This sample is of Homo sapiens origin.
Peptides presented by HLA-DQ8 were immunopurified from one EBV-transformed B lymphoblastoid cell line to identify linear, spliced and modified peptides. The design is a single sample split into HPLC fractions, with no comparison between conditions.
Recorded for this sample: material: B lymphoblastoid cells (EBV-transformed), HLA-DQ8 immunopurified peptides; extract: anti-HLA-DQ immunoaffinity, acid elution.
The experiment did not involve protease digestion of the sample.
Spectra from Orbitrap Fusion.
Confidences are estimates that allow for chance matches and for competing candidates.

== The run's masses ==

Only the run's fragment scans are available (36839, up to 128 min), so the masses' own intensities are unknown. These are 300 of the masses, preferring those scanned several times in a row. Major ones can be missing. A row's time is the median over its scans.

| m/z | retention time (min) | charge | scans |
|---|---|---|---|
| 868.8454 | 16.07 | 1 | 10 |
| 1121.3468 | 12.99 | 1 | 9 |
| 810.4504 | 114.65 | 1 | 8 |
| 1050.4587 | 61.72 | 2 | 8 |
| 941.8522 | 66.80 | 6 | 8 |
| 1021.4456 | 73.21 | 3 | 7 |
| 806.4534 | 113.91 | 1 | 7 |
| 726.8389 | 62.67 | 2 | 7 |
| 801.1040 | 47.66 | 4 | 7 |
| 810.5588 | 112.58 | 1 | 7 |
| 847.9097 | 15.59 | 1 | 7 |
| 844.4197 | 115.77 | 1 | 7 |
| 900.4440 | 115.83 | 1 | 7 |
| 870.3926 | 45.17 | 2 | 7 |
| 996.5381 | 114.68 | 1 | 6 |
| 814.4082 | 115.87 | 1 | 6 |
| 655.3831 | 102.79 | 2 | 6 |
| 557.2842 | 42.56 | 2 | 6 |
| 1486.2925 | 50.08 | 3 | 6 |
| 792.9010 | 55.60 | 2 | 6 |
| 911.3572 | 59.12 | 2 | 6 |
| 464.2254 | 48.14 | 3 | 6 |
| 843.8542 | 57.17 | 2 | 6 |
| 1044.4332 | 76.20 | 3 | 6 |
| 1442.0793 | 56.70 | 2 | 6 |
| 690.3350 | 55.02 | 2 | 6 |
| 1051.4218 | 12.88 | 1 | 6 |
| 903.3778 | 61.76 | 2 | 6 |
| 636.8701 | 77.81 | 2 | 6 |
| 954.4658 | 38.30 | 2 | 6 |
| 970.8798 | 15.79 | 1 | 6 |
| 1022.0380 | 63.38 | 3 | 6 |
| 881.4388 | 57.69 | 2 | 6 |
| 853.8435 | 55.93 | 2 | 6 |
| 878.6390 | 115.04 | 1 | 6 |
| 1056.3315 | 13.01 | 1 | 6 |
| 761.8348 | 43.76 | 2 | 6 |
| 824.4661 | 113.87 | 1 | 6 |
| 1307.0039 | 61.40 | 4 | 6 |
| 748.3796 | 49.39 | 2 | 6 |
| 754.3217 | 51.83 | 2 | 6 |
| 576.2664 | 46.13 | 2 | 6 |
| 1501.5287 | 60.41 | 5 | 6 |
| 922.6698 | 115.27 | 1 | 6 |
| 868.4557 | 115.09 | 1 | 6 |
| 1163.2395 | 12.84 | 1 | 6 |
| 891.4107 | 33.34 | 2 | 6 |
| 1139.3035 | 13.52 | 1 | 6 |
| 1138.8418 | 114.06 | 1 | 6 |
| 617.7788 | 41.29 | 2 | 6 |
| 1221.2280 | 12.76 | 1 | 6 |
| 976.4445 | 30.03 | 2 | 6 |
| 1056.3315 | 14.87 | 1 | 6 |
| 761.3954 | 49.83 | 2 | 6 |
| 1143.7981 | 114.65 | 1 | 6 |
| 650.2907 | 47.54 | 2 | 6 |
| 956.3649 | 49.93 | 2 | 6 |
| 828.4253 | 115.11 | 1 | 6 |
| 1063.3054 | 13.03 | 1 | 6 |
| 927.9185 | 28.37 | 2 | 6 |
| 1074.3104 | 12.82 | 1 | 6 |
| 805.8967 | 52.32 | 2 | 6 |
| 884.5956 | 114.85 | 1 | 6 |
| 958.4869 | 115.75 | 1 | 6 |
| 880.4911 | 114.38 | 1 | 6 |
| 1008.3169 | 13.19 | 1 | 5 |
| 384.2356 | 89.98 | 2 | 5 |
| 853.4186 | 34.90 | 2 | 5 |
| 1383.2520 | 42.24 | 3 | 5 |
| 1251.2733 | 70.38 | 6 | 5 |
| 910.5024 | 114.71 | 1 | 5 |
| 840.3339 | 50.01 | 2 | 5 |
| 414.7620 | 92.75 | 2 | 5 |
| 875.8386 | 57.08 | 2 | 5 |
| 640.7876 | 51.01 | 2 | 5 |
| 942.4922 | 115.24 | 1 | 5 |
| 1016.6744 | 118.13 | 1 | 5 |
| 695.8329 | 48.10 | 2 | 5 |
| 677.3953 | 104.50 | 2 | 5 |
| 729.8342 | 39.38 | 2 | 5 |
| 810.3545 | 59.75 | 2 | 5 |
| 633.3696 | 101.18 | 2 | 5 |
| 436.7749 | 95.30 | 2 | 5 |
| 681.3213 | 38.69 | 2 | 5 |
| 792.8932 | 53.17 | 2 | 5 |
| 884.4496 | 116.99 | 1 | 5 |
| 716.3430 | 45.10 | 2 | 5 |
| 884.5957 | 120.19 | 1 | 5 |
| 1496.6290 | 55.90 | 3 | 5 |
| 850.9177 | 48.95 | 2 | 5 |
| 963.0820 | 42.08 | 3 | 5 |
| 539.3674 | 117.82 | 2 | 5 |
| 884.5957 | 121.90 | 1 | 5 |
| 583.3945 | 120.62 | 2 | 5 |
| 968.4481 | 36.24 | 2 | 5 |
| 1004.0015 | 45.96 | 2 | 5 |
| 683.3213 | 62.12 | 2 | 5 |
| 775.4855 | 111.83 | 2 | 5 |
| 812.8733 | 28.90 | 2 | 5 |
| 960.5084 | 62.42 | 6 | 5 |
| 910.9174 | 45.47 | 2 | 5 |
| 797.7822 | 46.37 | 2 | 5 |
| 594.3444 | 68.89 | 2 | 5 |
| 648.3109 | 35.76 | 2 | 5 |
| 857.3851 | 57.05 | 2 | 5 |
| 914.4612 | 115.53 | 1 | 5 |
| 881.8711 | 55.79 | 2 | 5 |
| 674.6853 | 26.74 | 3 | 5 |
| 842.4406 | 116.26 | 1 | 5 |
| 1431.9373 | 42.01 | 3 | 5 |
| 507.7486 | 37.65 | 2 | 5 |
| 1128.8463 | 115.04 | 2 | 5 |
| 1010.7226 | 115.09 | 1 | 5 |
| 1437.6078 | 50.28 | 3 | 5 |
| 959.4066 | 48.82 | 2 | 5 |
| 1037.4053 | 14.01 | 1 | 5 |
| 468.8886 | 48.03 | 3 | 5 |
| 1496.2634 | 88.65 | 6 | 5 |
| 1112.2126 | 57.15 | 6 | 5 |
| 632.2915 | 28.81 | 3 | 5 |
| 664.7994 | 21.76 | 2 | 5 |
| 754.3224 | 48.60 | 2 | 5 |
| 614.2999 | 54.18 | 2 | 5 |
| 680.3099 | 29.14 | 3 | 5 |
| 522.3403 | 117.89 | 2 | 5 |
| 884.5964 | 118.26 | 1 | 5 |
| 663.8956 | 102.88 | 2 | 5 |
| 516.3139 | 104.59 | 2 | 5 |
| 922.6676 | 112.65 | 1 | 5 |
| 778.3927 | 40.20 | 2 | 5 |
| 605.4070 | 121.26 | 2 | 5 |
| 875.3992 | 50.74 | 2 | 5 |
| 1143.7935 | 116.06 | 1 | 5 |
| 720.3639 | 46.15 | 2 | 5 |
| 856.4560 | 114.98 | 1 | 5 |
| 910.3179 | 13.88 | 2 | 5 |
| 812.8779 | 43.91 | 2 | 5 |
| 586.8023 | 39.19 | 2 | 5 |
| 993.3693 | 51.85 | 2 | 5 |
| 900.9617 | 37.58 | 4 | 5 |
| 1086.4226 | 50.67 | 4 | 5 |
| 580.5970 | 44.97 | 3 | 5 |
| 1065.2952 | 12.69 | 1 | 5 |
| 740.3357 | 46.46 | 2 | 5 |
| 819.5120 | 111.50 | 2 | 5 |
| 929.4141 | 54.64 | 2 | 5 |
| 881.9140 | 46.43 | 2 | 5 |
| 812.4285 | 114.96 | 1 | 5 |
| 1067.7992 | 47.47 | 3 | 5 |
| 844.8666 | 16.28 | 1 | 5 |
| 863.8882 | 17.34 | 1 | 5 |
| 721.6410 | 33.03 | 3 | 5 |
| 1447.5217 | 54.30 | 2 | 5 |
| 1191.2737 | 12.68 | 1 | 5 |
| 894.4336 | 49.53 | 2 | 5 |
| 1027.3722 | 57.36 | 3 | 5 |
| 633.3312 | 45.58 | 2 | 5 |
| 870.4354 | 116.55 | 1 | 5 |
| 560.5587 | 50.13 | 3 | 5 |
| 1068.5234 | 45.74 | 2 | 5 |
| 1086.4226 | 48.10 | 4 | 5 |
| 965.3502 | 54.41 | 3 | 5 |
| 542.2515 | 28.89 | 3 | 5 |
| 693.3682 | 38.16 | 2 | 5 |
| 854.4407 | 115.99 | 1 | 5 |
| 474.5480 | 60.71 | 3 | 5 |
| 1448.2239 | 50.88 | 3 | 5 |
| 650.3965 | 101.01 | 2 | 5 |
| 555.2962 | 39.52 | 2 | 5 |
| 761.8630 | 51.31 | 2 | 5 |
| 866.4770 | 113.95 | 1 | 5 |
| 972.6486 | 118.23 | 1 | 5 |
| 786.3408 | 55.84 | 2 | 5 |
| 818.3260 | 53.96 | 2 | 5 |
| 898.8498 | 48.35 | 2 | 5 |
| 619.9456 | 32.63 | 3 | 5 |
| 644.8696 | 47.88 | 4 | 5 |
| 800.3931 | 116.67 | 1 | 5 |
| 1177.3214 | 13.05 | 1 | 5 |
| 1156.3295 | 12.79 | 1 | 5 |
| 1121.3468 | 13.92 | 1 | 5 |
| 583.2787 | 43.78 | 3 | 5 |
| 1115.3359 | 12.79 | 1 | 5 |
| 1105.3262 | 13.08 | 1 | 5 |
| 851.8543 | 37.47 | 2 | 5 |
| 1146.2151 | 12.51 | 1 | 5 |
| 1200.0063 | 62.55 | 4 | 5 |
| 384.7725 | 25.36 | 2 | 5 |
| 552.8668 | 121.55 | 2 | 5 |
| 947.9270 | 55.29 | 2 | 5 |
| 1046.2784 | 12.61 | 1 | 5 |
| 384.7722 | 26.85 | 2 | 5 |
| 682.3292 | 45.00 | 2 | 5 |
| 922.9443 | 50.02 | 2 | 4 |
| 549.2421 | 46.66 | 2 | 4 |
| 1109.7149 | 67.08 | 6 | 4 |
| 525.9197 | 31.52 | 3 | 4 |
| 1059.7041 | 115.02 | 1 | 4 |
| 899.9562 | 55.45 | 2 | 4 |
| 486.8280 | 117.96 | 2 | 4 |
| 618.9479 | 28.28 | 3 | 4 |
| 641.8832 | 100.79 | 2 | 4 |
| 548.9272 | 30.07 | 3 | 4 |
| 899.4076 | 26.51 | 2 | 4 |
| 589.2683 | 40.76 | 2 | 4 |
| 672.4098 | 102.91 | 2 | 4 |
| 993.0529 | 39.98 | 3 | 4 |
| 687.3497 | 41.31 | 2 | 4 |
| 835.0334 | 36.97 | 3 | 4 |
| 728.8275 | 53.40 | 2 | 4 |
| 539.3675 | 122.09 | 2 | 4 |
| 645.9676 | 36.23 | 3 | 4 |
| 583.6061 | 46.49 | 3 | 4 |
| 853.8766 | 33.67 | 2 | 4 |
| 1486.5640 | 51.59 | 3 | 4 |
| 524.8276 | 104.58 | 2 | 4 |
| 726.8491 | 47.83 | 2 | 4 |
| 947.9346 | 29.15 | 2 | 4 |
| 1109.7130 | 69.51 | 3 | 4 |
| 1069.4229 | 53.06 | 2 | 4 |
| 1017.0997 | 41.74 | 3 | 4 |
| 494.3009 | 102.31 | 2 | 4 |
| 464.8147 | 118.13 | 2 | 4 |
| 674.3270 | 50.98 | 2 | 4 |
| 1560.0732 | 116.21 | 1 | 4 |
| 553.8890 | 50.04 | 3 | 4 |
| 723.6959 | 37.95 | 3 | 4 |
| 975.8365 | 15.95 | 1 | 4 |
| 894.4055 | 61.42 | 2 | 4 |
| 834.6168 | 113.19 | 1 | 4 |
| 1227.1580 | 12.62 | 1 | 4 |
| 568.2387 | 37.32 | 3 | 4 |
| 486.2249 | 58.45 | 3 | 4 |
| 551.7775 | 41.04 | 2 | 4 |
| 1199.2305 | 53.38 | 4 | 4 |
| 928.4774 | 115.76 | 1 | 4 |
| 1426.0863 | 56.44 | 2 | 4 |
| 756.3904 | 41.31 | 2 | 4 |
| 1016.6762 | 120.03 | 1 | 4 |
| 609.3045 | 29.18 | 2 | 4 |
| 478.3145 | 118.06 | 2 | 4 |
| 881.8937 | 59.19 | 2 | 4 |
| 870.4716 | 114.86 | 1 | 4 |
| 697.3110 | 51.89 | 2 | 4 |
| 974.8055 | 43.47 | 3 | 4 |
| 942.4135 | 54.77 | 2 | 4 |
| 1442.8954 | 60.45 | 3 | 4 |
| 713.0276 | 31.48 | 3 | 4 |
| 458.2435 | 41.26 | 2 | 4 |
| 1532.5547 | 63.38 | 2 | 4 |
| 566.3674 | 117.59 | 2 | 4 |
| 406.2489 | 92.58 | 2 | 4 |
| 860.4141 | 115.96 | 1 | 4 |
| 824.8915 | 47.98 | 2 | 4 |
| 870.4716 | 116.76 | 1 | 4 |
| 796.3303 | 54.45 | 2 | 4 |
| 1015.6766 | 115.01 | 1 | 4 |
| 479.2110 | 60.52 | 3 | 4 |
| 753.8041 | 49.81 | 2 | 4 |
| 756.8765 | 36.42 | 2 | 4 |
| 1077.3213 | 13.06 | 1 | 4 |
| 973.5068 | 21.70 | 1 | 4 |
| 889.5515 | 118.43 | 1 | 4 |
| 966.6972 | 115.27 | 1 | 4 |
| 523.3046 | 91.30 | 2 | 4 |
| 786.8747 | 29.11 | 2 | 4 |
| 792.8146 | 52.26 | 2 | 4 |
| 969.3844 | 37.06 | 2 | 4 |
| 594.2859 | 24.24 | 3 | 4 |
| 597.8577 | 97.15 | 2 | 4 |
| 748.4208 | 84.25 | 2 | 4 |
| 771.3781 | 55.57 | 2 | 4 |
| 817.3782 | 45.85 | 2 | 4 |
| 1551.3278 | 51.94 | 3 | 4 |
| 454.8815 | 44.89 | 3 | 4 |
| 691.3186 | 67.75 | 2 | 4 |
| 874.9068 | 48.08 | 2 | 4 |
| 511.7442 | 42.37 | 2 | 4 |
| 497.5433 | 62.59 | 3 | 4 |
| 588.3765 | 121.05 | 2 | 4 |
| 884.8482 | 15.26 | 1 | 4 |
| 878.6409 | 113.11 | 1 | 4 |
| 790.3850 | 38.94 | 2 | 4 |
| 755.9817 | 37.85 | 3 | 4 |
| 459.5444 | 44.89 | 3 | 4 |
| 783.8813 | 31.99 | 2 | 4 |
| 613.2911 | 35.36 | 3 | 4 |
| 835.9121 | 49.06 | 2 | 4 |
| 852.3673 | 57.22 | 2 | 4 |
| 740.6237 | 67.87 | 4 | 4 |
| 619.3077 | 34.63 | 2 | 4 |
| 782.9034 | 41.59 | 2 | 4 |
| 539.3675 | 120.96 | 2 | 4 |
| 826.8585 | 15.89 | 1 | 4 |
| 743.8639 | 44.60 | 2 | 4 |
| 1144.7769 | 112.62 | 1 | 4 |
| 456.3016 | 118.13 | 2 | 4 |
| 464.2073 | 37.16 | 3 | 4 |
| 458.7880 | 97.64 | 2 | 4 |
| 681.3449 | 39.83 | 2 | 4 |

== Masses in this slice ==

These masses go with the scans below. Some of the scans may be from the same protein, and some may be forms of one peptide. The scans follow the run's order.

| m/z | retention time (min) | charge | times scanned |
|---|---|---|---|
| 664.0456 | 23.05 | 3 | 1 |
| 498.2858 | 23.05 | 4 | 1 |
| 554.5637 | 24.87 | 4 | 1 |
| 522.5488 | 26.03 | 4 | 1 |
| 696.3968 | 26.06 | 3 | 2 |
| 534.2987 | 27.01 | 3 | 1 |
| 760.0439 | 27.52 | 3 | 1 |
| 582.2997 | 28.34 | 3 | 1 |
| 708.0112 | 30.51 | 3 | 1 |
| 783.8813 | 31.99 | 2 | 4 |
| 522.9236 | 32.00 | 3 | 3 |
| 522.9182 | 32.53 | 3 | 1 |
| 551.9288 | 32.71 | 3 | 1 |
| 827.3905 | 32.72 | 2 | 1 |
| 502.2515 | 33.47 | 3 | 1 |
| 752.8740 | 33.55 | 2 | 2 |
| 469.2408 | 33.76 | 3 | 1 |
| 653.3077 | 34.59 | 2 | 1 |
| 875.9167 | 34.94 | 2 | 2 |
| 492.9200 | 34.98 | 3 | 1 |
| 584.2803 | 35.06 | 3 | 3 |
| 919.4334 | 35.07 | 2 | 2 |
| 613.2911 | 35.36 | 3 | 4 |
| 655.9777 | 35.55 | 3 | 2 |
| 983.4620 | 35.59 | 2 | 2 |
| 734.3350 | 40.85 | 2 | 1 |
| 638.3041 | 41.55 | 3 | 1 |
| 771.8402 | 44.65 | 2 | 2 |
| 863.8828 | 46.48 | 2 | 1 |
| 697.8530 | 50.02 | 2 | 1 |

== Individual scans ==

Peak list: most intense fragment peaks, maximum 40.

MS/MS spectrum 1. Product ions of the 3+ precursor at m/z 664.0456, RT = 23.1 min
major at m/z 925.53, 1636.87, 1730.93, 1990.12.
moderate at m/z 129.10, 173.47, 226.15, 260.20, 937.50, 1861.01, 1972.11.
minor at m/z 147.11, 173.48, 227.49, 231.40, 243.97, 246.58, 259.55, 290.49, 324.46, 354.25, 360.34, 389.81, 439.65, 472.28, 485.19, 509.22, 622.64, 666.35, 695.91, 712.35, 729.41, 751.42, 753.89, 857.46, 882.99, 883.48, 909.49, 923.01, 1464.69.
Peak annotations: 147.11 y1+ +K, 260.20 y2+ +I, 472.28 y4+ +PD, 729.41 y6+ +KE, 925.53 y8+ +PV, 1636.87 y14+, 882.99 y15++ +K, 226.15 b2+ +KP, 354.25 b3+ +K, 937.50 b8+, 1730.93 b15+, 129.10 y1-H2O+, 751.42 b13-NH3++, 857.46 b15-NH3++, 1990.12 precursor+, 485.19 int. PEEE, 666.35 int. PVKEPD, 712.35 int. PEEEVK
ID: KPKPEEEVKPVKEPDIK, 99%

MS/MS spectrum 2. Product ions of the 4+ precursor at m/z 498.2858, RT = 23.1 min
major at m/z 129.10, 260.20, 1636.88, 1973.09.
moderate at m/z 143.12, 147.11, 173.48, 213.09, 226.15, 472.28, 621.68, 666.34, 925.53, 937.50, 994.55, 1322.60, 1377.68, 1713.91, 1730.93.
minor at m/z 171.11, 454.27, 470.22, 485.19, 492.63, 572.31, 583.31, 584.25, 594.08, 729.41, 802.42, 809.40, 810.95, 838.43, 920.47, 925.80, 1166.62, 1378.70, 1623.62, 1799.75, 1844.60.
The same neutral mass as scan 1, at another charge and at about the same time. Shared peaks include that scan's b8+, b15+, y1+, y2+, y4+, y6+, y8+ and y14+.
Peak annotations: 147.11 y1+ +K, 260.20 y2+ +I, 472.28 y4+ +PD, 729.41 y6+ +KE, 925.53 y8+ +PV, 1636.88 y14+, 226.15 b2+ +KP, 838.43 b7+, 937.50 b8+ +V, 1730.93 b15+, 129.10 y1-H2O+, 454.27 y4-H2O+, 583.31 y5-H2O+, 920.47 b8-NH3+, 1713.91 b15-NH3+, 213.09 int. PD, 470.22 int. KEPD, 485.19 int. PEEE, 584.25 int. PEEEV, 666.34 int. PVKEPD
ID: KPKPEEEVKPVKEPDIK, 99%

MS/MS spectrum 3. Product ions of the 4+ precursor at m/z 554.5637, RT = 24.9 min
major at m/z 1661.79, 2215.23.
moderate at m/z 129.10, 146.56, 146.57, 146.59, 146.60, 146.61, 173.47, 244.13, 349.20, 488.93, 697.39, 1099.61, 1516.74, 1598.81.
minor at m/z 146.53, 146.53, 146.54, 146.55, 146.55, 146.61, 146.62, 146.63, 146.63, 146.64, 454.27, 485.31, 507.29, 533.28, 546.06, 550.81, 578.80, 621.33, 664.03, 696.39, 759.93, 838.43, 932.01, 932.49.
Compared with scan 2, this peptide measures about 225.11 Da heavier. Recurring here: that scan's b7+. Shifted by that mass: scan 2's y2+ to 485.31 (y4+ here), y4+ to 697.39 (y6+ here).
Peak annotations: 244.13 y2+ +PQ, 485.31 y4+ +IK, 697.39 y6+ +PD, 349.20 y6++, 621.33 y16+++, 664.03 y17+++ +K, 696.39 y18+++ +P, 838.43 b7+, 759.93 b13++, 2215.23 precursor+
ID: KPKPEEEVKPVKEPDIKPQ, 90%

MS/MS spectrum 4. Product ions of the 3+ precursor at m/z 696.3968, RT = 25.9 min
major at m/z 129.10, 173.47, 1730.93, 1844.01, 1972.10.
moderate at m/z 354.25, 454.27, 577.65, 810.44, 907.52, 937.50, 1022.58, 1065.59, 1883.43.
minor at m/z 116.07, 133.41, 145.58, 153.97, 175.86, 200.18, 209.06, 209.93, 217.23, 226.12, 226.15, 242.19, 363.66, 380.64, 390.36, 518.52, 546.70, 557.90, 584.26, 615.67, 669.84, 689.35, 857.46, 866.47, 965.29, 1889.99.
Relative to scan 1, this peptide measures about 97.05 Da heavier. Recurring here: scan 1's b2+, b3+, b8+ and b15+. Shifted by that mass: scan 1's y8+ to 1022.58 (y9+ here).
Peak annotations: 116.07 y1+ +P, 1022.58 y9+, 226.15 b2+ +KP, 354.25 b3+ +K, 937.50 b8+, 1065.59 b9+ +K, 1730.93 b15+, 1844.01 b16+ +I, 1972.10 b17+ +K, 454.27 y4-H2O+, 907.52 y8-H2O+, 857.46 b15-NH3++, 242.19 int. IK
ID: KPKPEEEVKPVKEPDIKP, 90%

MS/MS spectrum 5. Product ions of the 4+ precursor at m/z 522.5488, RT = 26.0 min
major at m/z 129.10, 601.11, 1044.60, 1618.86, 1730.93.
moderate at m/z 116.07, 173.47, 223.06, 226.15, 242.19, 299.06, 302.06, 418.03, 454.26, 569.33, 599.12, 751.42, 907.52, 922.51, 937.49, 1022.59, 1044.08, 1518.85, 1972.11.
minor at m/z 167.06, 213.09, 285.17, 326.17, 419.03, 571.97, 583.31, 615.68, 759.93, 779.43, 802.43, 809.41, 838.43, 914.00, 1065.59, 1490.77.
The same neutral mass as scan 4, in a different charge state and at about the same time. Recurring here: scan 4's b2+, b8+, b9+, b15+, b17+, y1+ and y9+.
Peak annotations: 116.07 y1+ +P, 569.33 y5+, 285.17 y5++, 1022.59 y9+, 226.15 b2+ +KP, 838.43 b7+, 937.49 b8+ +V, 1065.59 b9+ +K, 1518.85 b13+, 759.93 b13++, 1730.93 b15+ +PD, 922.51 b16++ +I, 1972.11 b17+ +K, 454.26 y4-H2O+, 907.52 y8-H2O+, 1618.86 y14-H2O+, 751.42 b13-NH3++, 914.00 b16-NH3++, 1044.08 precursor++, 326.17 int. PDI
ID: KPKPEEEVKPVKEPDIKP, 90%

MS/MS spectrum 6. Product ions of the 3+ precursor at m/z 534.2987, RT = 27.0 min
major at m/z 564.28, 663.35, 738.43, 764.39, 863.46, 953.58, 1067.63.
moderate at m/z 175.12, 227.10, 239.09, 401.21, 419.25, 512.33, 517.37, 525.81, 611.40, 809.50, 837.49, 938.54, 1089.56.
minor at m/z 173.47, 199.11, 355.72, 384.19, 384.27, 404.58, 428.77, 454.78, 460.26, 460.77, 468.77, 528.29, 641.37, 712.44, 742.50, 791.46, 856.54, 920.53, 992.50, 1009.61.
Peak annotations: 175.12 y1+ +R, 401.21 y3+ +PE, 564.28 y4+ +Y, 663.35 y5+ +V, 764.39 y6+ +T, 863.46 y7+ +V, 992.50 y8+ +E, 1089.56 y9+ +P, 384.27 b3+ +RKV, 512.33 b4+ +Q, 738.43 b6+ +PE, 837.49 b7+ +V, 419.25 b7++, 938.54 b8+ +T, 384.19 y3-NH3+, 920.53 b8-H2O+, 460.77 b8-H2O++, 809.50 a7+, 528.29 precursor-H2O+++, 199.11 int. PE-CO, 227.10 int. PE
ID: RKVQPEVTVYPER, 99%

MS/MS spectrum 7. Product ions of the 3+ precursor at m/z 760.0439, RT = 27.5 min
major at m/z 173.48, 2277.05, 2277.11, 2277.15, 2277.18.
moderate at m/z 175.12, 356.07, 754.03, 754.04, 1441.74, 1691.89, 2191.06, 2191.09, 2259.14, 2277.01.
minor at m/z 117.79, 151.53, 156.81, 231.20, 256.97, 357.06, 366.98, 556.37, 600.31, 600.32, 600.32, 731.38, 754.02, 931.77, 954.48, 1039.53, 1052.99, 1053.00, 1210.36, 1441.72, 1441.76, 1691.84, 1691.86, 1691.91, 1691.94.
Peak annotations: 175.12 y1+ +R, 600.32 y10++, 1441.74 y12+ +LE, 1691.89 y14+ +HL, 954.48 y16++ +SE, 2191.09 y19+ +PGE, 754.04 precursor-H2O+++
ID: SPGESEHLLEPAEAERSQRR, 90%

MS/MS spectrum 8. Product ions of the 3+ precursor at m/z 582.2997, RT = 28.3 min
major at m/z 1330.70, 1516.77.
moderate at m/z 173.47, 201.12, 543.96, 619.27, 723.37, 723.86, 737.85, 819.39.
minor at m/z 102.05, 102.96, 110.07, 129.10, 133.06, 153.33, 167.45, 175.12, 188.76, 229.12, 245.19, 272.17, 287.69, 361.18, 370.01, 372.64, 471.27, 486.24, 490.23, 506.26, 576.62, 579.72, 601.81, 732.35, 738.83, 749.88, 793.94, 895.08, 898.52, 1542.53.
Peak annotations: 175.12 y1+ +R, 361.18 y3+ +GE, 490.23 y4+ +E, 619.27 y5+ +E, 732.35 y6+ +I, 819.39 y7+ +S, 601.81 y10++ +RQV, 1330.70 y11+ +K, 723.37 y12++ +D, 1516.77 y13+ +A, 506.26 y13+++, 543.96 y14+++ +L, 229.12 b2+ +DL, 749.88 y13-H2O++, 201.12 a2+, 576.62 precursor-NH3+++, 102.05 immonium E
ID: DLADKRQVSIEEGER, 99%

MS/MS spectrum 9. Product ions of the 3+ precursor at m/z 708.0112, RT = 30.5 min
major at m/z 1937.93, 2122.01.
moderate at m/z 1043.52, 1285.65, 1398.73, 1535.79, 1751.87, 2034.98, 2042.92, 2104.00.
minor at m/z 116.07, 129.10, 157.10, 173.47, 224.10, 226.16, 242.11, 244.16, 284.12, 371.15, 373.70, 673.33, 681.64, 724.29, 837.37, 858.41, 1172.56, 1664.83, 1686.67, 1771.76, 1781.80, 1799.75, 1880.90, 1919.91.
Against scan 7, this peptide measures about 156.10 Da lighter. Shifted by that mass: scan 7's y12+ to 1285.65 (y11+ here), y14+ to 1535.79 (y13+ here), y19+ to 2034.98 (y18+ here).
Peak annotations: 373.70 y6++, 1043.52 y9+ +PAE, 1172.56 y10+ +E, 1285.65 y11+ +L, 1398.73 y12+ +L, 1535.79 y13+ +H, 1664.83 y14+ +E, 1751.87 y15+ +S, 1880.90 y16+ +E, 1937.93 y17+ +G, 2034.98 y18+ +P, 242.11 b3+ +SPG, 371.15 b4+ +E, 724.29 b7+ +SEH, 837.37 b8+ +L, 858.41 y7-NH3+, 1919.91 y17-H2O+, 224.10 b3-H2O+, 157.10 a2+, 2122.01 precursor+, 284.12 int. PGE
ID: SPGESEHLLEPAEAERSQR, 99%

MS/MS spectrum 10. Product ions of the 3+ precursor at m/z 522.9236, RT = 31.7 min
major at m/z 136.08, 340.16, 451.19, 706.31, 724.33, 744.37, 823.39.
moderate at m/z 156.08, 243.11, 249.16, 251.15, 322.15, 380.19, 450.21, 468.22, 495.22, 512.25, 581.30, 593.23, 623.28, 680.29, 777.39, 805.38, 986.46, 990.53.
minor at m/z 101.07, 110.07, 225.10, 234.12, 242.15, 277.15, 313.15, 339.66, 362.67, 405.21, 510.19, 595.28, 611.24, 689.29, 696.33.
Peak annotations: 156.08 y1+ +H, 243.11 y2+ +S, 340.16 y3+ +P, 468.22 y4+ +Q, 581.30 y5+ +I, 744.37 y6+ +Y, 251.15 b2+ +IH, 380.19 b3+ +E, 495.22 b4+ +D, 623.28 b5+ +Q, 724.33 b6+ +T, 362.67 b6++, 823.39 b7+ +V, 986.46 b8+ +Y, 225.10 y2-H2O+, 322.15 y3-H2O+, 450.21 y4-H2O+, 451.19 y4-NH3+, 706.31 b6-H2O+, 805.38 b7-H2O+, 595.28 a5+, 696.33 a6+, 242.15 int. IQ, 249.16 int. YI-CO, 277.15 int. YI, 313.15 int. QPS, 405.21 int. YIQ, 510.19 int. HEDQ, 101.07 immonium Q, 110.07 immonium H, 136.08 immonium Y
ID: IHEDQTVYIQPSH, 99%

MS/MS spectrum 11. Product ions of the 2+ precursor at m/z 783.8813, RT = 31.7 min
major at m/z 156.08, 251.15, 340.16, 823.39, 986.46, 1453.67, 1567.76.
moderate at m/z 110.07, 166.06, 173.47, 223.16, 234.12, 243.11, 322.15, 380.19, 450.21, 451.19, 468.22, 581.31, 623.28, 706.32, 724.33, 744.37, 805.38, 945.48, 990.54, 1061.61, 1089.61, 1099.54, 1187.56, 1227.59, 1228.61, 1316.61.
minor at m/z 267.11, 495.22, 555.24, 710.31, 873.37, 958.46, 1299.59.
The same neutral mass as scan 10, in a different charge state and at about the same time. Shared peaks include scan 10's b7+, b8+, y1+, y2+, y3+, y4+, y5+ and y6+.
Peak annotations: 156.08 y1+ +H, 243.11 y2+ +S, 340.16 y3+ +P, 468.22 y4+ +Q, 581.31 y5+ +I, 744.37 y6+ +Y, 1187.56 y10+, 1316.61 y11+ +E, 1453.67 y12+ +H, 251.15 b2+ +IH, 380.19 b3+ +E, 495.22 b4+ +D, 623.28 b5+ +Q, 724.33 b6+ +T, 823.39 b7+ +V, 986.46 b8+ +Y, 1099.54 b9+ +I, 1227.59 b10+ +Q, 322.15 y3-H2O+, 450.21 y4-H2O+, 451.19 y4-NH3+, 1299.59 y11-NH3+, 706.32 b6-H2O+, 805.38 b7-H2O+, 223.16 a2+, 958.46 a8+, 267.11 int. HE, 110.07 immonium H
ID: IHEDQTVYIQPSH, 99%

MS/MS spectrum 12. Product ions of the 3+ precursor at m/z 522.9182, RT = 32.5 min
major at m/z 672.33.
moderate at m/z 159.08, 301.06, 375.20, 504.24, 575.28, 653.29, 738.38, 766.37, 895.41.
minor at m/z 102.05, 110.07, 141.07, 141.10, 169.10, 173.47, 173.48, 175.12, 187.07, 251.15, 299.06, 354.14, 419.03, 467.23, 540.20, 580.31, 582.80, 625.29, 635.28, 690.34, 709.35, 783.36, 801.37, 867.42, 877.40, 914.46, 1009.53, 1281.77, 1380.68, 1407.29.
Peak annotations: 175.12 y1+ +R, 375.20 y3+ +AE, 504.24 y4+ +E, 575.28 y5+ +A, 672.33 y6+ +P, 801.37 y7+ +E, 914.46 y8+ +L, 582.80 y10++ +HL, 1380.68 y12+ +SE, 187.07 b2+ +GE, 540.20 b5+ +SEH, 653.29 b6+ +L, 766.37 b7+ +L, 895.41 b8+ +E, 783.36 y7-H2O+, 1009.53 y9-H2O+, 635.28 b6-H2O+, 877.40 b8-H2O+, 159.08 a2+, 625.29 a6+, 738.38 a7+, 867.42 a8+, 141.10 int. PA-CO, 169.10 int. PA, 251.15 int. HL, 354.14 int. SEH, 467.23 int. SEHL, 102.05 immonium E, 110.07 immonium H
ID: GESEHLLEPAEAER, 99%

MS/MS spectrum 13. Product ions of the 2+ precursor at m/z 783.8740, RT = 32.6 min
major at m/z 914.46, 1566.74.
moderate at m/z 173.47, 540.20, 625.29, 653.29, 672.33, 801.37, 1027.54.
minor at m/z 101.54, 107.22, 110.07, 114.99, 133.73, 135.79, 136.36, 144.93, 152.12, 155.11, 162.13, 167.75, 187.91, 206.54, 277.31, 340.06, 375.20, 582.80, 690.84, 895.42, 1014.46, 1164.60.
The same neutral mass as scan 12, in a different charge state and at about the same time. Shared peaks include scan 12's b5+, b6+, b8+, y3+, y6+, y7+, y8+ and y10++.
Peak annotations: 375.20 y3+ +AER, 672.33 y6+ +PAE, 801.37 y7+ +E, 914.46 y8+ +L, 1027.54 y9+ +L, 1164.60 y10+ +H, 582.80 y10++, 690.84 y12++ +SE, 540.20 b5+, 653.29 b6+ +L, 895.42 b8+ +LE, 625.29 a6+, 1566.74 precursor+, 110.07 immonium H
ID: GESEHLLEPAEAER, 99%

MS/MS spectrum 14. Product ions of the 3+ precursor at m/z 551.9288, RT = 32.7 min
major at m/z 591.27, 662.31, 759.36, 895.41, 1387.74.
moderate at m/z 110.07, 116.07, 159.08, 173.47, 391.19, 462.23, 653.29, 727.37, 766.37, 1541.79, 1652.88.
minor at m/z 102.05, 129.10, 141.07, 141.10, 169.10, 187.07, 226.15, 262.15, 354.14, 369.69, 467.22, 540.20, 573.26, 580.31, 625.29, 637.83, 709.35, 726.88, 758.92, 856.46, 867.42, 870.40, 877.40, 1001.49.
Relative to scan 13, the neutral mass is about 87.03 Da heavier. The peaks in common include scan 13's b5+, b6+ and b8+. Moved by the same mass: that scan's y3+ to 462.23 (y4+ here), y6+ to 759.36 (y7+ here), y8+ to 1001.49 (y9+ here).
Peak annotations: 262.15 y2+ +RS, 391.19 y3+ +E, 462.23 y4+ +A, 591.27 y5+ +E, 662.31 y6+ +A, 759.36 y7+ +P, 1001.49 y9+ +LE, 187.07 b2+ +GE, 540.20 b5+ +SEH, 653.29 b6+ +L, 766.37 b7+ +L, 895.41 b8+ +E, 573.26 y5-H2O+, 870.40 y8-H2O+, 877.40 b8-H2O+, 159.08 a2+, 625.29 a6+, 867.42 a8+, 141.10 int. PA-CO, 169.10 int. PA, 354.14 int. SEH, 467.22 int. SEHL, 102.05 immonium E, 110.07 immonium H
ID: GESEHLLEPAEAERS, 99%

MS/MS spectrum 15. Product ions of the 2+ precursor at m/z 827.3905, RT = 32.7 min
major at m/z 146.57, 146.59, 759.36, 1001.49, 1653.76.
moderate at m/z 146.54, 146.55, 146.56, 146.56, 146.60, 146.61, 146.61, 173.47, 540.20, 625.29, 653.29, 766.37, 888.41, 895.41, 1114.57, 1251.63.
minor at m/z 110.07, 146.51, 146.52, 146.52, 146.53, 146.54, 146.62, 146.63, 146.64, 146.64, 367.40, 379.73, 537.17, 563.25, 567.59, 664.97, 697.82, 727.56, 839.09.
The same neutral mass as scan 14, at another charge and at about the same time. Shared peaks include that scan's b5+, b6+, b7+, b8+, y7+ and y9+.
Peak annotations: 759.36 y7+, 888.41 y8+ +E, 1001.49 y9+ +L, 1114.57 y10+ +L, 1251.63 y11+ +H, 540.20 b5+, 653.29 b6+ +L, 766.37 b7+ +L, 895.41 b8+ +E, 625.29 a6+, 1653.76 precursor+, 110.07 immonium H
ID: GESEHLLEPAEAERS, 90%

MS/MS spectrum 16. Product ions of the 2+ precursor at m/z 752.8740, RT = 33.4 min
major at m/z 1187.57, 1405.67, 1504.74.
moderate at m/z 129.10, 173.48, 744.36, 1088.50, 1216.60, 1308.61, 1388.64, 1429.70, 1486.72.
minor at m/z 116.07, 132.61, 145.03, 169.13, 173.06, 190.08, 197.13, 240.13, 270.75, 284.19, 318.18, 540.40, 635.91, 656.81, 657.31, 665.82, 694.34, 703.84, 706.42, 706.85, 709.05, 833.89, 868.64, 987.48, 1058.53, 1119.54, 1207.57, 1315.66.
Peak annotations: 190.08 y2+ +NG, 318.18 y3+ +K, 1207.57 y11+, 1308.61 y12+ +T, 1405.67 y13+ +P, 197.13 b2+ +VP, 987.48 b9+, 1058.53 b10+ +A, 1187.57 b11+ +E, 1315.66 b12+ +K, 1429.70 b13+ +N, 173.06 y2-NH3+, 1388.64 y13-NH3+, 694.34 y13-H2O++, 706.85 b13-NH3++, 169.13 a2+, 744.36 precursor-NH3++, 1504.74 precursor+
ID: VPTDEARAFAEKNG, 99%

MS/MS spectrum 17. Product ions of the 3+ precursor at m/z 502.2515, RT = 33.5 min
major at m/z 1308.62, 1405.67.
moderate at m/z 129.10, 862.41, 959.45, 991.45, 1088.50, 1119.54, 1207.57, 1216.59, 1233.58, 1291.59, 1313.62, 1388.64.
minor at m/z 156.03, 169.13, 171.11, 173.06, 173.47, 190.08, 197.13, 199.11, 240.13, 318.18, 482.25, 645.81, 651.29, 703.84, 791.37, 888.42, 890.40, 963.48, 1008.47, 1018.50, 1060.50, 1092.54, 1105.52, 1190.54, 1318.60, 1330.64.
Same neutral mass as scan 16, at another charge and at about the same time. Shared peaks include that scan's b2+, y2+, y3+, y11+, y12+ and y13+.
Peak annotations: 190.08 y2+ +NG, 318.18 y3+ +K, 482.25 y9++, 1092.54 y10+ +E, 1207.57 y11+ +D, 1308.62 y12+ +T, 1405.67 y13+ +P, 197.13 b2+ +VP, 173.06 y2-NH3+, 1190.54 y11-NH3+, 1291.59 y12-NH3+, 645.81 y12-H2O++, 1388.64 y13-NH3+, 169.13 a2+, 171.11 int. PT-CO, 199.11 int. PT
ID: VPTDEARAFAEKNG, 99%

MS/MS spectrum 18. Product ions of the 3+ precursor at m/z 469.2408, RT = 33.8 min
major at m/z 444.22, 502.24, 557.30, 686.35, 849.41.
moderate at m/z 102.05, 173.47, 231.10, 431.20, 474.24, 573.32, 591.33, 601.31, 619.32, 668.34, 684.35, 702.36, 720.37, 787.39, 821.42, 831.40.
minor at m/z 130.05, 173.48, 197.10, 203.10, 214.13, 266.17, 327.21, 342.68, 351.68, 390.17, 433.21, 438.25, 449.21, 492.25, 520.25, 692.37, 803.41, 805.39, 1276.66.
Peak annotations: 231.10 y2+ +PD, 444.22 y4+ +GR, 557.30 y5+ +L, 686.35 y6+ +E, 787.39 y7+ +T, 1276.66 y11+, 449.21 b3+ +EYR, 520.25 b4+ +A, 619.32 b5+ +V, 720.37 b6+ +T, 849.41 b7+ +E, 668.34 y6-H2O+, 431.20 b3-H2O+, 502.24 b4-H2O+, 601.31 b5-H2O+, 702.36 b6-H2O+, 351.68 b6-H2O++, 831.40 b7-H2O+, 492.25 a4+, 591.33 a5+, 692.37 a6+, 821.42 a7+, 214.13 int. GR, 327.21 int. RAV
ID: EYRAVTELGRPD, 99%

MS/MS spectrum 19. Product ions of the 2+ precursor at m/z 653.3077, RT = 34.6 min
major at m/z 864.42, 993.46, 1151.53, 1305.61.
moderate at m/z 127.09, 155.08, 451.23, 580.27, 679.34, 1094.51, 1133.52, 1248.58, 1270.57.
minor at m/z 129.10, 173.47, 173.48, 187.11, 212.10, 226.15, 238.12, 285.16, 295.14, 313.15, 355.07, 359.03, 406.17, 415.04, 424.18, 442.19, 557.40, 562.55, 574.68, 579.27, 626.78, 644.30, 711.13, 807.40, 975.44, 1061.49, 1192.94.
Peak annotations: 451.23 y3+ +RFE, 580.27 y4+ +E, 679.34 y5+ +V, 807.40 y6+ +Q, 864.42 y7+ +G, 993.46 y8+ +E, 1094.51 y9+ +T, 1151.53 y10+ +G, 1248.58 y11+ +P, 155.08 b2+ +GP, 212.10 b3+ +G, 313.15 b4+ +T, 442.19 b5+ +E, 975.44 y8-H2O+, 1133.52 y10-H2O+, 295.14 b4-H2O+, 424.18 b5-H2O+, 127.09 a2+, 285.16 a4+, 644.30 precursor-H2O++, 1305.61 precursor+
ID: GPGTEGQVERFE, 99%

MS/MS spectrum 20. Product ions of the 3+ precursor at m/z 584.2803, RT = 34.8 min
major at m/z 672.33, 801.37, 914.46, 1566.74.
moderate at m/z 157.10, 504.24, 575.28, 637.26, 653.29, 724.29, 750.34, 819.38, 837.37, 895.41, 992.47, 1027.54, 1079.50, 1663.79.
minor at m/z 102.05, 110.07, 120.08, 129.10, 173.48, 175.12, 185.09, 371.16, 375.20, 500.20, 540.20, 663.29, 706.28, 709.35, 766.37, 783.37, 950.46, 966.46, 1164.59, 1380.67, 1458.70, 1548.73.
Relative to scan 13, the neutral mass is about 184.09 Da heavier. Recurring here: that scan's y3+, y6+, y7+, y8+ and y9+. Moved by the same mass: scan 13's b5+ to 724.29 (b7+ here), b6+ to 837.37 (b8+ here), b8+ to 1079.50 (b10+ here).
Peak annotations: 175.12 y1+ +R, 375.20 y3+ +AE, 504.24 y4+ +E, 575.28 y5+ +A, 672.33 y6+ +P, 801.37 y7+ +E, 914.46 y8+ +L, 1027.54 y9+ +L, 1380.67 y12+ +SEH, 1566.74 y14+ +GE, 1663.79 y15+ +P, 185.09 b2+ +SP, 371.16 b4+ +GE, 724.29 b7+ +SEH, 837.37 b8+ +L, 950.46 b9+ +L, 1079.50 b10+ +E, 783.37 y7-H2O+, 1548.73 y14-H2O+, 706.28 b7-H2O+, 157.10 a2+, 500.20 int. PGESE, 637.26 int. PGESEH, 102.05 immonium E, 110.07 immonium H
ID: SPGESEHLLEPAEAER, 99%

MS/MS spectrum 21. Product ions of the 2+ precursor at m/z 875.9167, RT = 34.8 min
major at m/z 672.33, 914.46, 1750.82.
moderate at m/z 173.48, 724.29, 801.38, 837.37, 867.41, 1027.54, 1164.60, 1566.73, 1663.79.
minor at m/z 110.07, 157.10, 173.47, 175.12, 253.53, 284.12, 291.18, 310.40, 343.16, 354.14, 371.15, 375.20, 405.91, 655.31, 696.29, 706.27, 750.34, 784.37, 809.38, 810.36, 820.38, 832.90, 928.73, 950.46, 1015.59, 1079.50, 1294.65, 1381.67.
The same neutral mass as scan 20, at another charge and at about the same time. Recurring here: that scan's y1+, y3+, y6+, y7+, y8+, y9+, y14+ and y15+.
Peak annotations: 175.12 y1+ +R, 375.20 y3+ +AE, 672.33 y6+ +PAE, 801.38 y7+ +E, 914.46 y8+ +L, 1027.54 y9+ +L, 1164.60 y10+ +H, 1566.73 y14+, 1663.79 y15+ +P, 371.15 b4+, 724.29 b7+ +SEH, 837.37 b8+ +L, 950.46 b9+ +L, 1079.50 b10+ +E, 655.31 y6-NH3+, 706.27 b7-H2O+, 157.10 a2+, 343.16 a4+, 696.29 a7+, 867.41 precursor-NH3++, 1750.82 precursor+, 284.12 int. PGE, 354.14 int. SEH, 110.07 immonium H
ID: SPGESEHLLEPAEAER, 99%

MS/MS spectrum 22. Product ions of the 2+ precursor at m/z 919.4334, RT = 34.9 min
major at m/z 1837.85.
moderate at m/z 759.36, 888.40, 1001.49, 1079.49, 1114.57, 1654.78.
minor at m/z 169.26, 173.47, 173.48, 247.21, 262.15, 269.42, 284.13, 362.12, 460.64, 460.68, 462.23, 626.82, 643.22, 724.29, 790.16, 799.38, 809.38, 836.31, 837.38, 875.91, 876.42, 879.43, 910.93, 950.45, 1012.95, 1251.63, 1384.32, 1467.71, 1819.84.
Against scan 20, the neutral mass is about 87.03 Da heavier. The peaks in common include that scan's b7+, b8+, b9+ and b10+. Moved by the same mass: scan 20's y1+ to 262.15 (y2+ here), y3+ to 462.23 (y4+ here), y6+ to 759.36 (y7+ here), y7+ to 888.40 (y8+ here), y8+ to 1001.49 (y9+ here).
Peak annotations: 262.15 y2+ +RS, 462.23 y4+ +AE, 759.36 y7+ +PAE, 888.40 y8+ +E, 1001.49 y9+ +L, 1114.57 y10+ +L, 1251.63 y11+ +H, 1467.71 y13+ +SE, 875.91 y16++ +PGE, 724.29 b7+, 837.38 b8+ +L, 950.45 b9+ +L, 1079.49 b10+ +E, 809.38 a8+, 1837.85 precursor+, 284.13 int. PGE
ID: SPGESEHLLEPAEAERS, 99%

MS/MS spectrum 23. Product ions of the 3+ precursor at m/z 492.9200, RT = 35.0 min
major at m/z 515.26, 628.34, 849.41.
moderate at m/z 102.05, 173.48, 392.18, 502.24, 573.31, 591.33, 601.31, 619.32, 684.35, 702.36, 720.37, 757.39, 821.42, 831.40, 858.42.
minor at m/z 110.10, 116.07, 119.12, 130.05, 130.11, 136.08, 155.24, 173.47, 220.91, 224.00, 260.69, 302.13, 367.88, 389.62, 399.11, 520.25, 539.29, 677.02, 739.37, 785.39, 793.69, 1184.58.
Compared with scan 18, the neutral mass is about 71.04 Da heavier. The peaks in common include scan 18's b4+, b5+, b6+ and b7+. Moved by the same mass: that scan's y2+ to 302.13 (y3+ here), y4+ to 515.26 (y5+ here), y5+ to 628.34 (y6+ here), y6+ to 757.39 (y7+ here), y7+ to 858.42 (y8+ here).
Peak annotations: 302.13 y3+ +PDA, 515.26 y5+ +GR, 628.34 y6+ +L, 757.39 y7+ +E, 858.42 y8+ +T, 520.25 b4+, 619.32 b5+ +V, 720.37 b6+ +T, 849.41 b7+ +E, 739.37 y7-H2O+, 502.24 b4-H2O+, 601.31 b5-H2O+, 702.36 b6-H2O+, 831.40 b7-H2O+, 102.05 a1+, 591.33 a5+, 821.42 a7+, 136.08 immonium Y
ID: EYRAVTELGRPDA, 99%

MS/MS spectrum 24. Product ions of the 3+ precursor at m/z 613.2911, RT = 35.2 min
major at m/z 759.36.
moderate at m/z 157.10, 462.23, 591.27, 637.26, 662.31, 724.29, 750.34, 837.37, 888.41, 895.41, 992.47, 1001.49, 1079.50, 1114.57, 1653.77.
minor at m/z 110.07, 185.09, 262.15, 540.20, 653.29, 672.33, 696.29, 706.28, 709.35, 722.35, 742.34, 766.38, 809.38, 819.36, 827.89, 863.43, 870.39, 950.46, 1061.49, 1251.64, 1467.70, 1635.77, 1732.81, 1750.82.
The same neutral mass as scan 22, at another charge and at about the same time. The peaks in common include scan 22's y2+, y4+, y7+, y8+, y9+, y10+, y11+ and y13+.
Peak annotations: 262.15 y2+ +RS, 462.23 y4+ +AE, 591.27 y5+ +E, 662.31 y6+ +A, 759.36 y7+ +P, 888.41 y8+ +E, 1001.49 y9+ +L, 1114.57 y10+ +L, 1251.64 y11+ +H, 1467.70 y13+ +SE, 1653.77 y15+ +GE, 1750.82 y16+ +P, 185.09 b2+ +SP, 724.29 b7+, 837.37 b8+ +L, 950.46 b9+ +L, 1079.50 b10+ +E, 1732.81 b16+, 742.34 y7-NH3+, 870.39 y8-H2O+, 1635.77 y15-H2O+, 706.28 b7-H2O+, 819.36 b8-H2O+, 1061.49 b10-H2O+, 157.10 a2+, 696.29 a7+, 809.38 a8+, 637.26 int. PGESEH, 110.07 immonium H
ID: SPGESEHLLEPAEAERS, 99%

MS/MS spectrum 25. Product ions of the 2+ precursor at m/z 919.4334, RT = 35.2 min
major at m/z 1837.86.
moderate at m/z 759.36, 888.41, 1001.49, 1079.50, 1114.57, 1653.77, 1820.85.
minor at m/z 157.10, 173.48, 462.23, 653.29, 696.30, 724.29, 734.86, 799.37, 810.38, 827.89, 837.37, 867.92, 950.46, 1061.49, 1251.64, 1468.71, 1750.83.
The same precursor as scan 22 and at about the same time. Shared peaks include scan 22's b9+, b10+, y4+, y7+, y8+, y9+, y10+ and y11+.
Peak annotations: 462.23 y4+, 759.36 y7+ +PAE, 888.41 y8+ +E, 1001.49 y9+ +L, 1114.57 y10+ +L, 1251.64 y11+ +H, 1653.77 y15+, 1750.83 y16+ +P, 724.29 b7+, 837.37 b8+ +L, 950.46 b9+ +L, 1079.50 b10+ +E, 1061.49 b10-H2O+, 157.10 a2+, 696.30 a7+, 1837.86 precursor+
ID: SPGESEHLLEPAEAERS, 99%

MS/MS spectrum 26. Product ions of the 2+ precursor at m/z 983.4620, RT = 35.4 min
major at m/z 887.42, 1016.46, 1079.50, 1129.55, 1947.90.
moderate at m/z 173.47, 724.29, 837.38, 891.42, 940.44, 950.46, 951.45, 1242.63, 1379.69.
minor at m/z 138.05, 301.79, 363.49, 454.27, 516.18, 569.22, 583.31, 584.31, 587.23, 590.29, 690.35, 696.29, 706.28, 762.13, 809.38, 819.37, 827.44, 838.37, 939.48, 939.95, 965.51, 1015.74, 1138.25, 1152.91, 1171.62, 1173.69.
Compared with scan 22, the neutral mass is about 128.06 Da heavier. Recurring here: scan 22's b7+, b8+, b9+ and b10+. Moved by the same mass: that scan's y4+ to 590.29 (y5+ here), y7+ to 887.42 (y8+ here), y8+ to 1016.46 (y9+ here), y9+ to 1129.55 (y10+ here), y10+ to 1242.63 (y11+ here).
Peak annotations: 590.29 y5+, 887.42 y8+ +PAE, 1016.46 y9+ +E, 1129.55 y10+ +L, 1242.63 y11+ +L, 1379.69 y12+ +H, 690.35 y12++, 891.42 y16++, 939.95 y17++ +P, 587.23 b6+, 724.29 b7+ +H, 837.38 b8+ +L, 950.46 b9+ +L, 1079.50 b10+ +E, 569.22 b6-H2O+, 706.28 b7-H2O+, 819.37 b8-H2O+, 696.29 a7+, 809.38 a8+
ID: SPGESEHLLEPAEAERSQ, 90%

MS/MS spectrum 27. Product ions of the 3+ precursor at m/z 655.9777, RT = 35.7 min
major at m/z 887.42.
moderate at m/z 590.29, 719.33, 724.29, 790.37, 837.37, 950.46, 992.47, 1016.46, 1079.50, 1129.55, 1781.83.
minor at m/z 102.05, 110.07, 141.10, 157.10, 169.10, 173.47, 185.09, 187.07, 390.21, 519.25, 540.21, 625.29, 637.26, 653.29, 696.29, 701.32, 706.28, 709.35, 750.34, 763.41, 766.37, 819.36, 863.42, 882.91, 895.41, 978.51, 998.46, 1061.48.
Same neutral mass as scan 26, in a different charge state and at about the same time. Recurring here: that scan's b7+, b8+, b9+, b10+, y5+, y8+, y9+ and y10+.
Peak annotations: 390.21 y3+ +RSQ, 519.25 y4+ +E, 590.29 y5+ +A, 719.33 y6+ +E, 790.37 y7+ +A, 887.42 y8+ +P, 1016.46 y9+ +E, 1129.55 y10+ +L, 1781.83 y16+, 185.09 b2+ +SP, 724.29 b7+, 837.37 b8+ +L, 950.46 b9+ +L, 1079.50 b10+ +E, 701.32 y6-H2O+, 998.46 y9-H2O+, 706.28 b7-H2O+, 819.36 b8-H2O+, 1061.48 b10-H2O+, 157.10 a2+, 696.29 a7+, 141.10 int. PA-CO, 169.10 int. PA, 187.07 int. GE, 637.26 int. PGESEH, 102.05 immonium E, 110.07 immonium H
ID: SPGESEHLLEPAEAERSQ, 99%

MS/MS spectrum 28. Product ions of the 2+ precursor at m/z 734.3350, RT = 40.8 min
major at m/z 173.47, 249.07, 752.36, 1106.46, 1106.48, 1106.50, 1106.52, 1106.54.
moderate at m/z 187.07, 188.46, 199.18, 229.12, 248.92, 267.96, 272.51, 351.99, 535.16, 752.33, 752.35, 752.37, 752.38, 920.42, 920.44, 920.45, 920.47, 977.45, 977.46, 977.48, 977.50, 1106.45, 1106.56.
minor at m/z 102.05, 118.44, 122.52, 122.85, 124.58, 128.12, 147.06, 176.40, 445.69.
Peak annotations: 249.07 y2+ +DD, 752.36 b7+, 920.45 b9+ +PA, 977.46 b10+ +G, 1106.50 b11+ +E, 199.18 a2+, 102.05 immonium E
ID: ILEDHGSPAGEIDD, 90%

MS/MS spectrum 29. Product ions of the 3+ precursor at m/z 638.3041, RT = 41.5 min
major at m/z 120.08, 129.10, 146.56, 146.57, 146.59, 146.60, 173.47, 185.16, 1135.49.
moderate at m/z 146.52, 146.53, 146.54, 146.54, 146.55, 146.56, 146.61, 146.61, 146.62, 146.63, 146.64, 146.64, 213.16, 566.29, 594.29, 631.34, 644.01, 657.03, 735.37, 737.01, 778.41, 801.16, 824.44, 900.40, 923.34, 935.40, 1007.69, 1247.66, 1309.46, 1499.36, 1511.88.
Peak annotations: 631.34 y5+, 778.41 y6+ +F, 900.40 y15++, 213.16 b2+ +LV, 594.29 b5+ +DEH, 935.40 b8+ +PED, 1135.49 b10+ +AE, 185.16 a2+, 566.29 a5+, 120.08 immonium F
ID: LVDEHPEDAEFEQKIN, 90%

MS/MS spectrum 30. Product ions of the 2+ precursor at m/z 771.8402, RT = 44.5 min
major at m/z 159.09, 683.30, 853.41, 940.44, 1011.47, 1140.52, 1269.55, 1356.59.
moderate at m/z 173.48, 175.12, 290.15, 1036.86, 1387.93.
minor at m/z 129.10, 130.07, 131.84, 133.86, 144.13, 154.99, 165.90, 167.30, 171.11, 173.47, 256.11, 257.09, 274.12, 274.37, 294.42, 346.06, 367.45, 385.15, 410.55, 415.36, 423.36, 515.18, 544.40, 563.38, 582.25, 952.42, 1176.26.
Peak annotations: 175.12 y1+ +R, 290.15 y2+ +D, 582.25 y4+ +YE, 683.30 y5+ +T, 853.41 y7+ +GI, 940.44 y8+ +S, 1011.47 y9+ +A, 1140.52 y10+ +E, 1269.55 y11+ +E, 1356.59 y12+ +S, 274.12 b2+ +WS, 256.11 b2-H2O+, 385.15 b3-H2O+, 171.11 int. GI, 159.09 immonium W
ID: WSEEASGITYEDR, 99%

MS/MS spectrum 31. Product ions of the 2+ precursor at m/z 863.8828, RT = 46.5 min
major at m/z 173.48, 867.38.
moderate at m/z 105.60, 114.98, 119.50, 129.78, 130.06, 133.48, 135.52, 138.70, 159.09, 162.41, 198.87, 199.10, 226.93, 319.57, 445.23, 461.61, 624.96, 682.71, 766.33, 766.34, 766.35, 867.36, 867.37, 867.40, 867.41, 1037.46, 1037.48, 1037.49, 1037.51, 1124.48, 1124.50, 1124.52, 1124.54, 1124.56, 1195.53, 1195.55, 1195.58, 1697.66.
Relative to scan 30, this peptide measures about 184.09 Da heavier. Shifted by that mass: that scan's y4+ to 766.34 (y6+ here), y5+ to 867.38 (y7+ here), y7+ to 1037.49 (y9+ here), y8+ to 1124.52 (y10+ here), y9+ to 1195.55 (y11+ here).
Peak annotations: 766.34 y6+, 867.38 y7+ +T, 1037.49 y9+ +GI, 1124.52 y10+ +S, 1195.55 y11+ +A, 1124.48 b10+, 159.09 immonium W
ID: WSEEASGITYEDRPS, 90%

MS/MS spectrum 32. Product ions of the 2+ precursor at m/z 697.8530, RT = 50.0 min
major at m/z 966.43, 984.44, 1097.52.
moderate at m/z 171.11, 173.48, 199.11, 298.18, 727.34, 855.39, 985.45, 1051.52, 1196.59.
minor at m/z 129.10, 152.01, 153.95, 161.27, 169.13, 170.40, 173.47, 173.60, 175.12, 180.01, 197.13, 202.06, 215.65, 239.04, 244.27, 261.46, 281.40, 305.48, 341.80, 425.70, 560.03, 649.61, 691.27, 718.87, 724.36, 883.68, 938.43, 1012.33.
Peak annotations: no assignments
ID: unassigned

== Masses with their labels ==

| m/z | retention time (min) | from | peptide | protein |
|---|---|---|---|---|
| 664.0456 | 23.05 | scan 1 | KPKPEEEVKPVKEPDIK | BROX |
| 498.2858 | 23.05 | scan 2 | KPKPEEEVKPVKEPDIK | BROX |
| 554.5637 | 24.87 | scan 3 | KPKPEEEVKPVKEPDIKPQ | BROX |
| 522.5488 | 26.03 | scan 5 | KPKPEEEVKPVKEPDIKP | BROX |
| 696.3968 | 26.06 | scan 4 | KPKPEEEVKPVKEPDIKP | BROX |
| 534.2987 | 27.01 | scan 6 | RKVQPEVTVYPER | HLA-DOB |
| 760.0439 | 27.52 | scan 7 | SPGESEHLLEPAEAERSQRR | TNFRSF10B |
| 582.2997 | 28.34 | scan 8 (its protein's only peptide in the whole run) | DLADKRQVSIEEGER | RAB6A (or a close relative) (rests on one peptide) |
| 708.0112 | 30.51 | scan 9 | SPGESEHLLEPAEAERSQR | TNFRSF10B |
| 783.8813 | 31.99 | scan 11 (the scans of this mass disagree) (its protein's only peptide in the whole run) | IHEDQTVYIQPSH | FRRS1 (rests on one peptide) |
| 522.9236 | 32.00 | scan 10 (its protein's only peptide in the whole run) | IHEDQTVYIQPSH | FRRS1 (rests on one peptide) |
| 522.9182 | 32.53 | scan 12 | GESEHLLEPAEAER | TNFRSF10B |
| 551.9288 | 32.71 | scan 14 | GESEHLLEPAEAERS | TNFRSF10B |
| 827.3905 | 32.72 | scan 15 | GESEHLLEPAEAERS | TNFRSF10B |
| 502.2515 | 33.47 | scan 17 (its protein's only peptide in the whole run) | VPTDEARAFAEKNG | RAB11A (rests on one peptide) |
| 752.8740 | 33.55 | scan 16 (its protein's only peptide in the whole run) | VPTDEARAFAEKNG | RAB11A (rests on one peptide) |
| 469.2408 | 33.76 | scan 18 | EYRAVTELGRPD | HLA-DRB5 |
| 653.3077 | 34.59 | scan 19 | GPGTEGQVERFE | IL6ST |
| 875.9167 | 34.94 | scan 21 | SPGESEHLLEPAEAER | TNFRSF10B |
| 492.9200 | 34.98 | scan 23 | EYRAVTELGRPDA | HLA-DRB5 |
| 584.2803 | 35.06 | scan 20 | SPGESEHLLEPAEAER | TNFRSF10B |
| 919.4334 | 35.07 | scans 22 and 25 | SPGESEHLLEPAEAERS | TNFRSF10B |
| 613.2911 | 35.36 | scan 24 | SPGESEHLLEPAEAERS | TNFRSF10B |
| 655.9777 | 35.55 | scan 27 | SPGESEHLLEPAEAERSQ | TNFRSF10B |
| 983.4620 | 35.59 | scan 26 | SPGESEHLLEPAEAERSQ | TNFRSF10B |
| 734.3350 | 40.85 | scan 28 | ILEDHGSPAGEIDD | PCM1 |
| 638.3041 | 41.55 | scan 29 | LVDEHPEDAEFEQKIN | PCM1 |
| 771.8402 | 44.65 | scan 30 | WSEEASGITYEDR | IL6ST |
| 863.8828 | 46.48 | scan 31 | WSEEASGITYEDRPS | IL6ST |
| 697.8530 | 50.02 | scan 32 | unlabelled | - |

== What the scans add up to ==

- Scans 1, 2, 3, 4 and 5: 3 peptides of BRO1 domain-containing protein BROX (BROX, Q5VW32). These scans cover residues 385-403 of its 411 residues.
- Scans 7, 9, 12, 13, 14, 15, 20, 21, 22, 24, 25, 26 and 27: 7 peptides of Tumor necrosis factor receptor superfamily member 10B (TNFRSF10B, O14763). These scans cover residues 304-323 of its 440 residues.
- Scans 18 and 23: 2 peptides of HLA class II histocompatibility antigen, DR beta 5 chain (HLA-DRB5, Q30154). These scans cover residues 75-87 of its 266 residues.
- Scans 19, 30 and 31: 3 peptides of Interleukin-6 receptor subunit beta (IL6ST, P40189). These scans cover residues 313-327 and 878-889 of its 918 residues.
- Scans 28 and 29: 2 peptides of Pericentriolar material 1 protein (PCM1, Q15154). These scans cover residues 645-660 and 1724-1737 of its 2024 residues.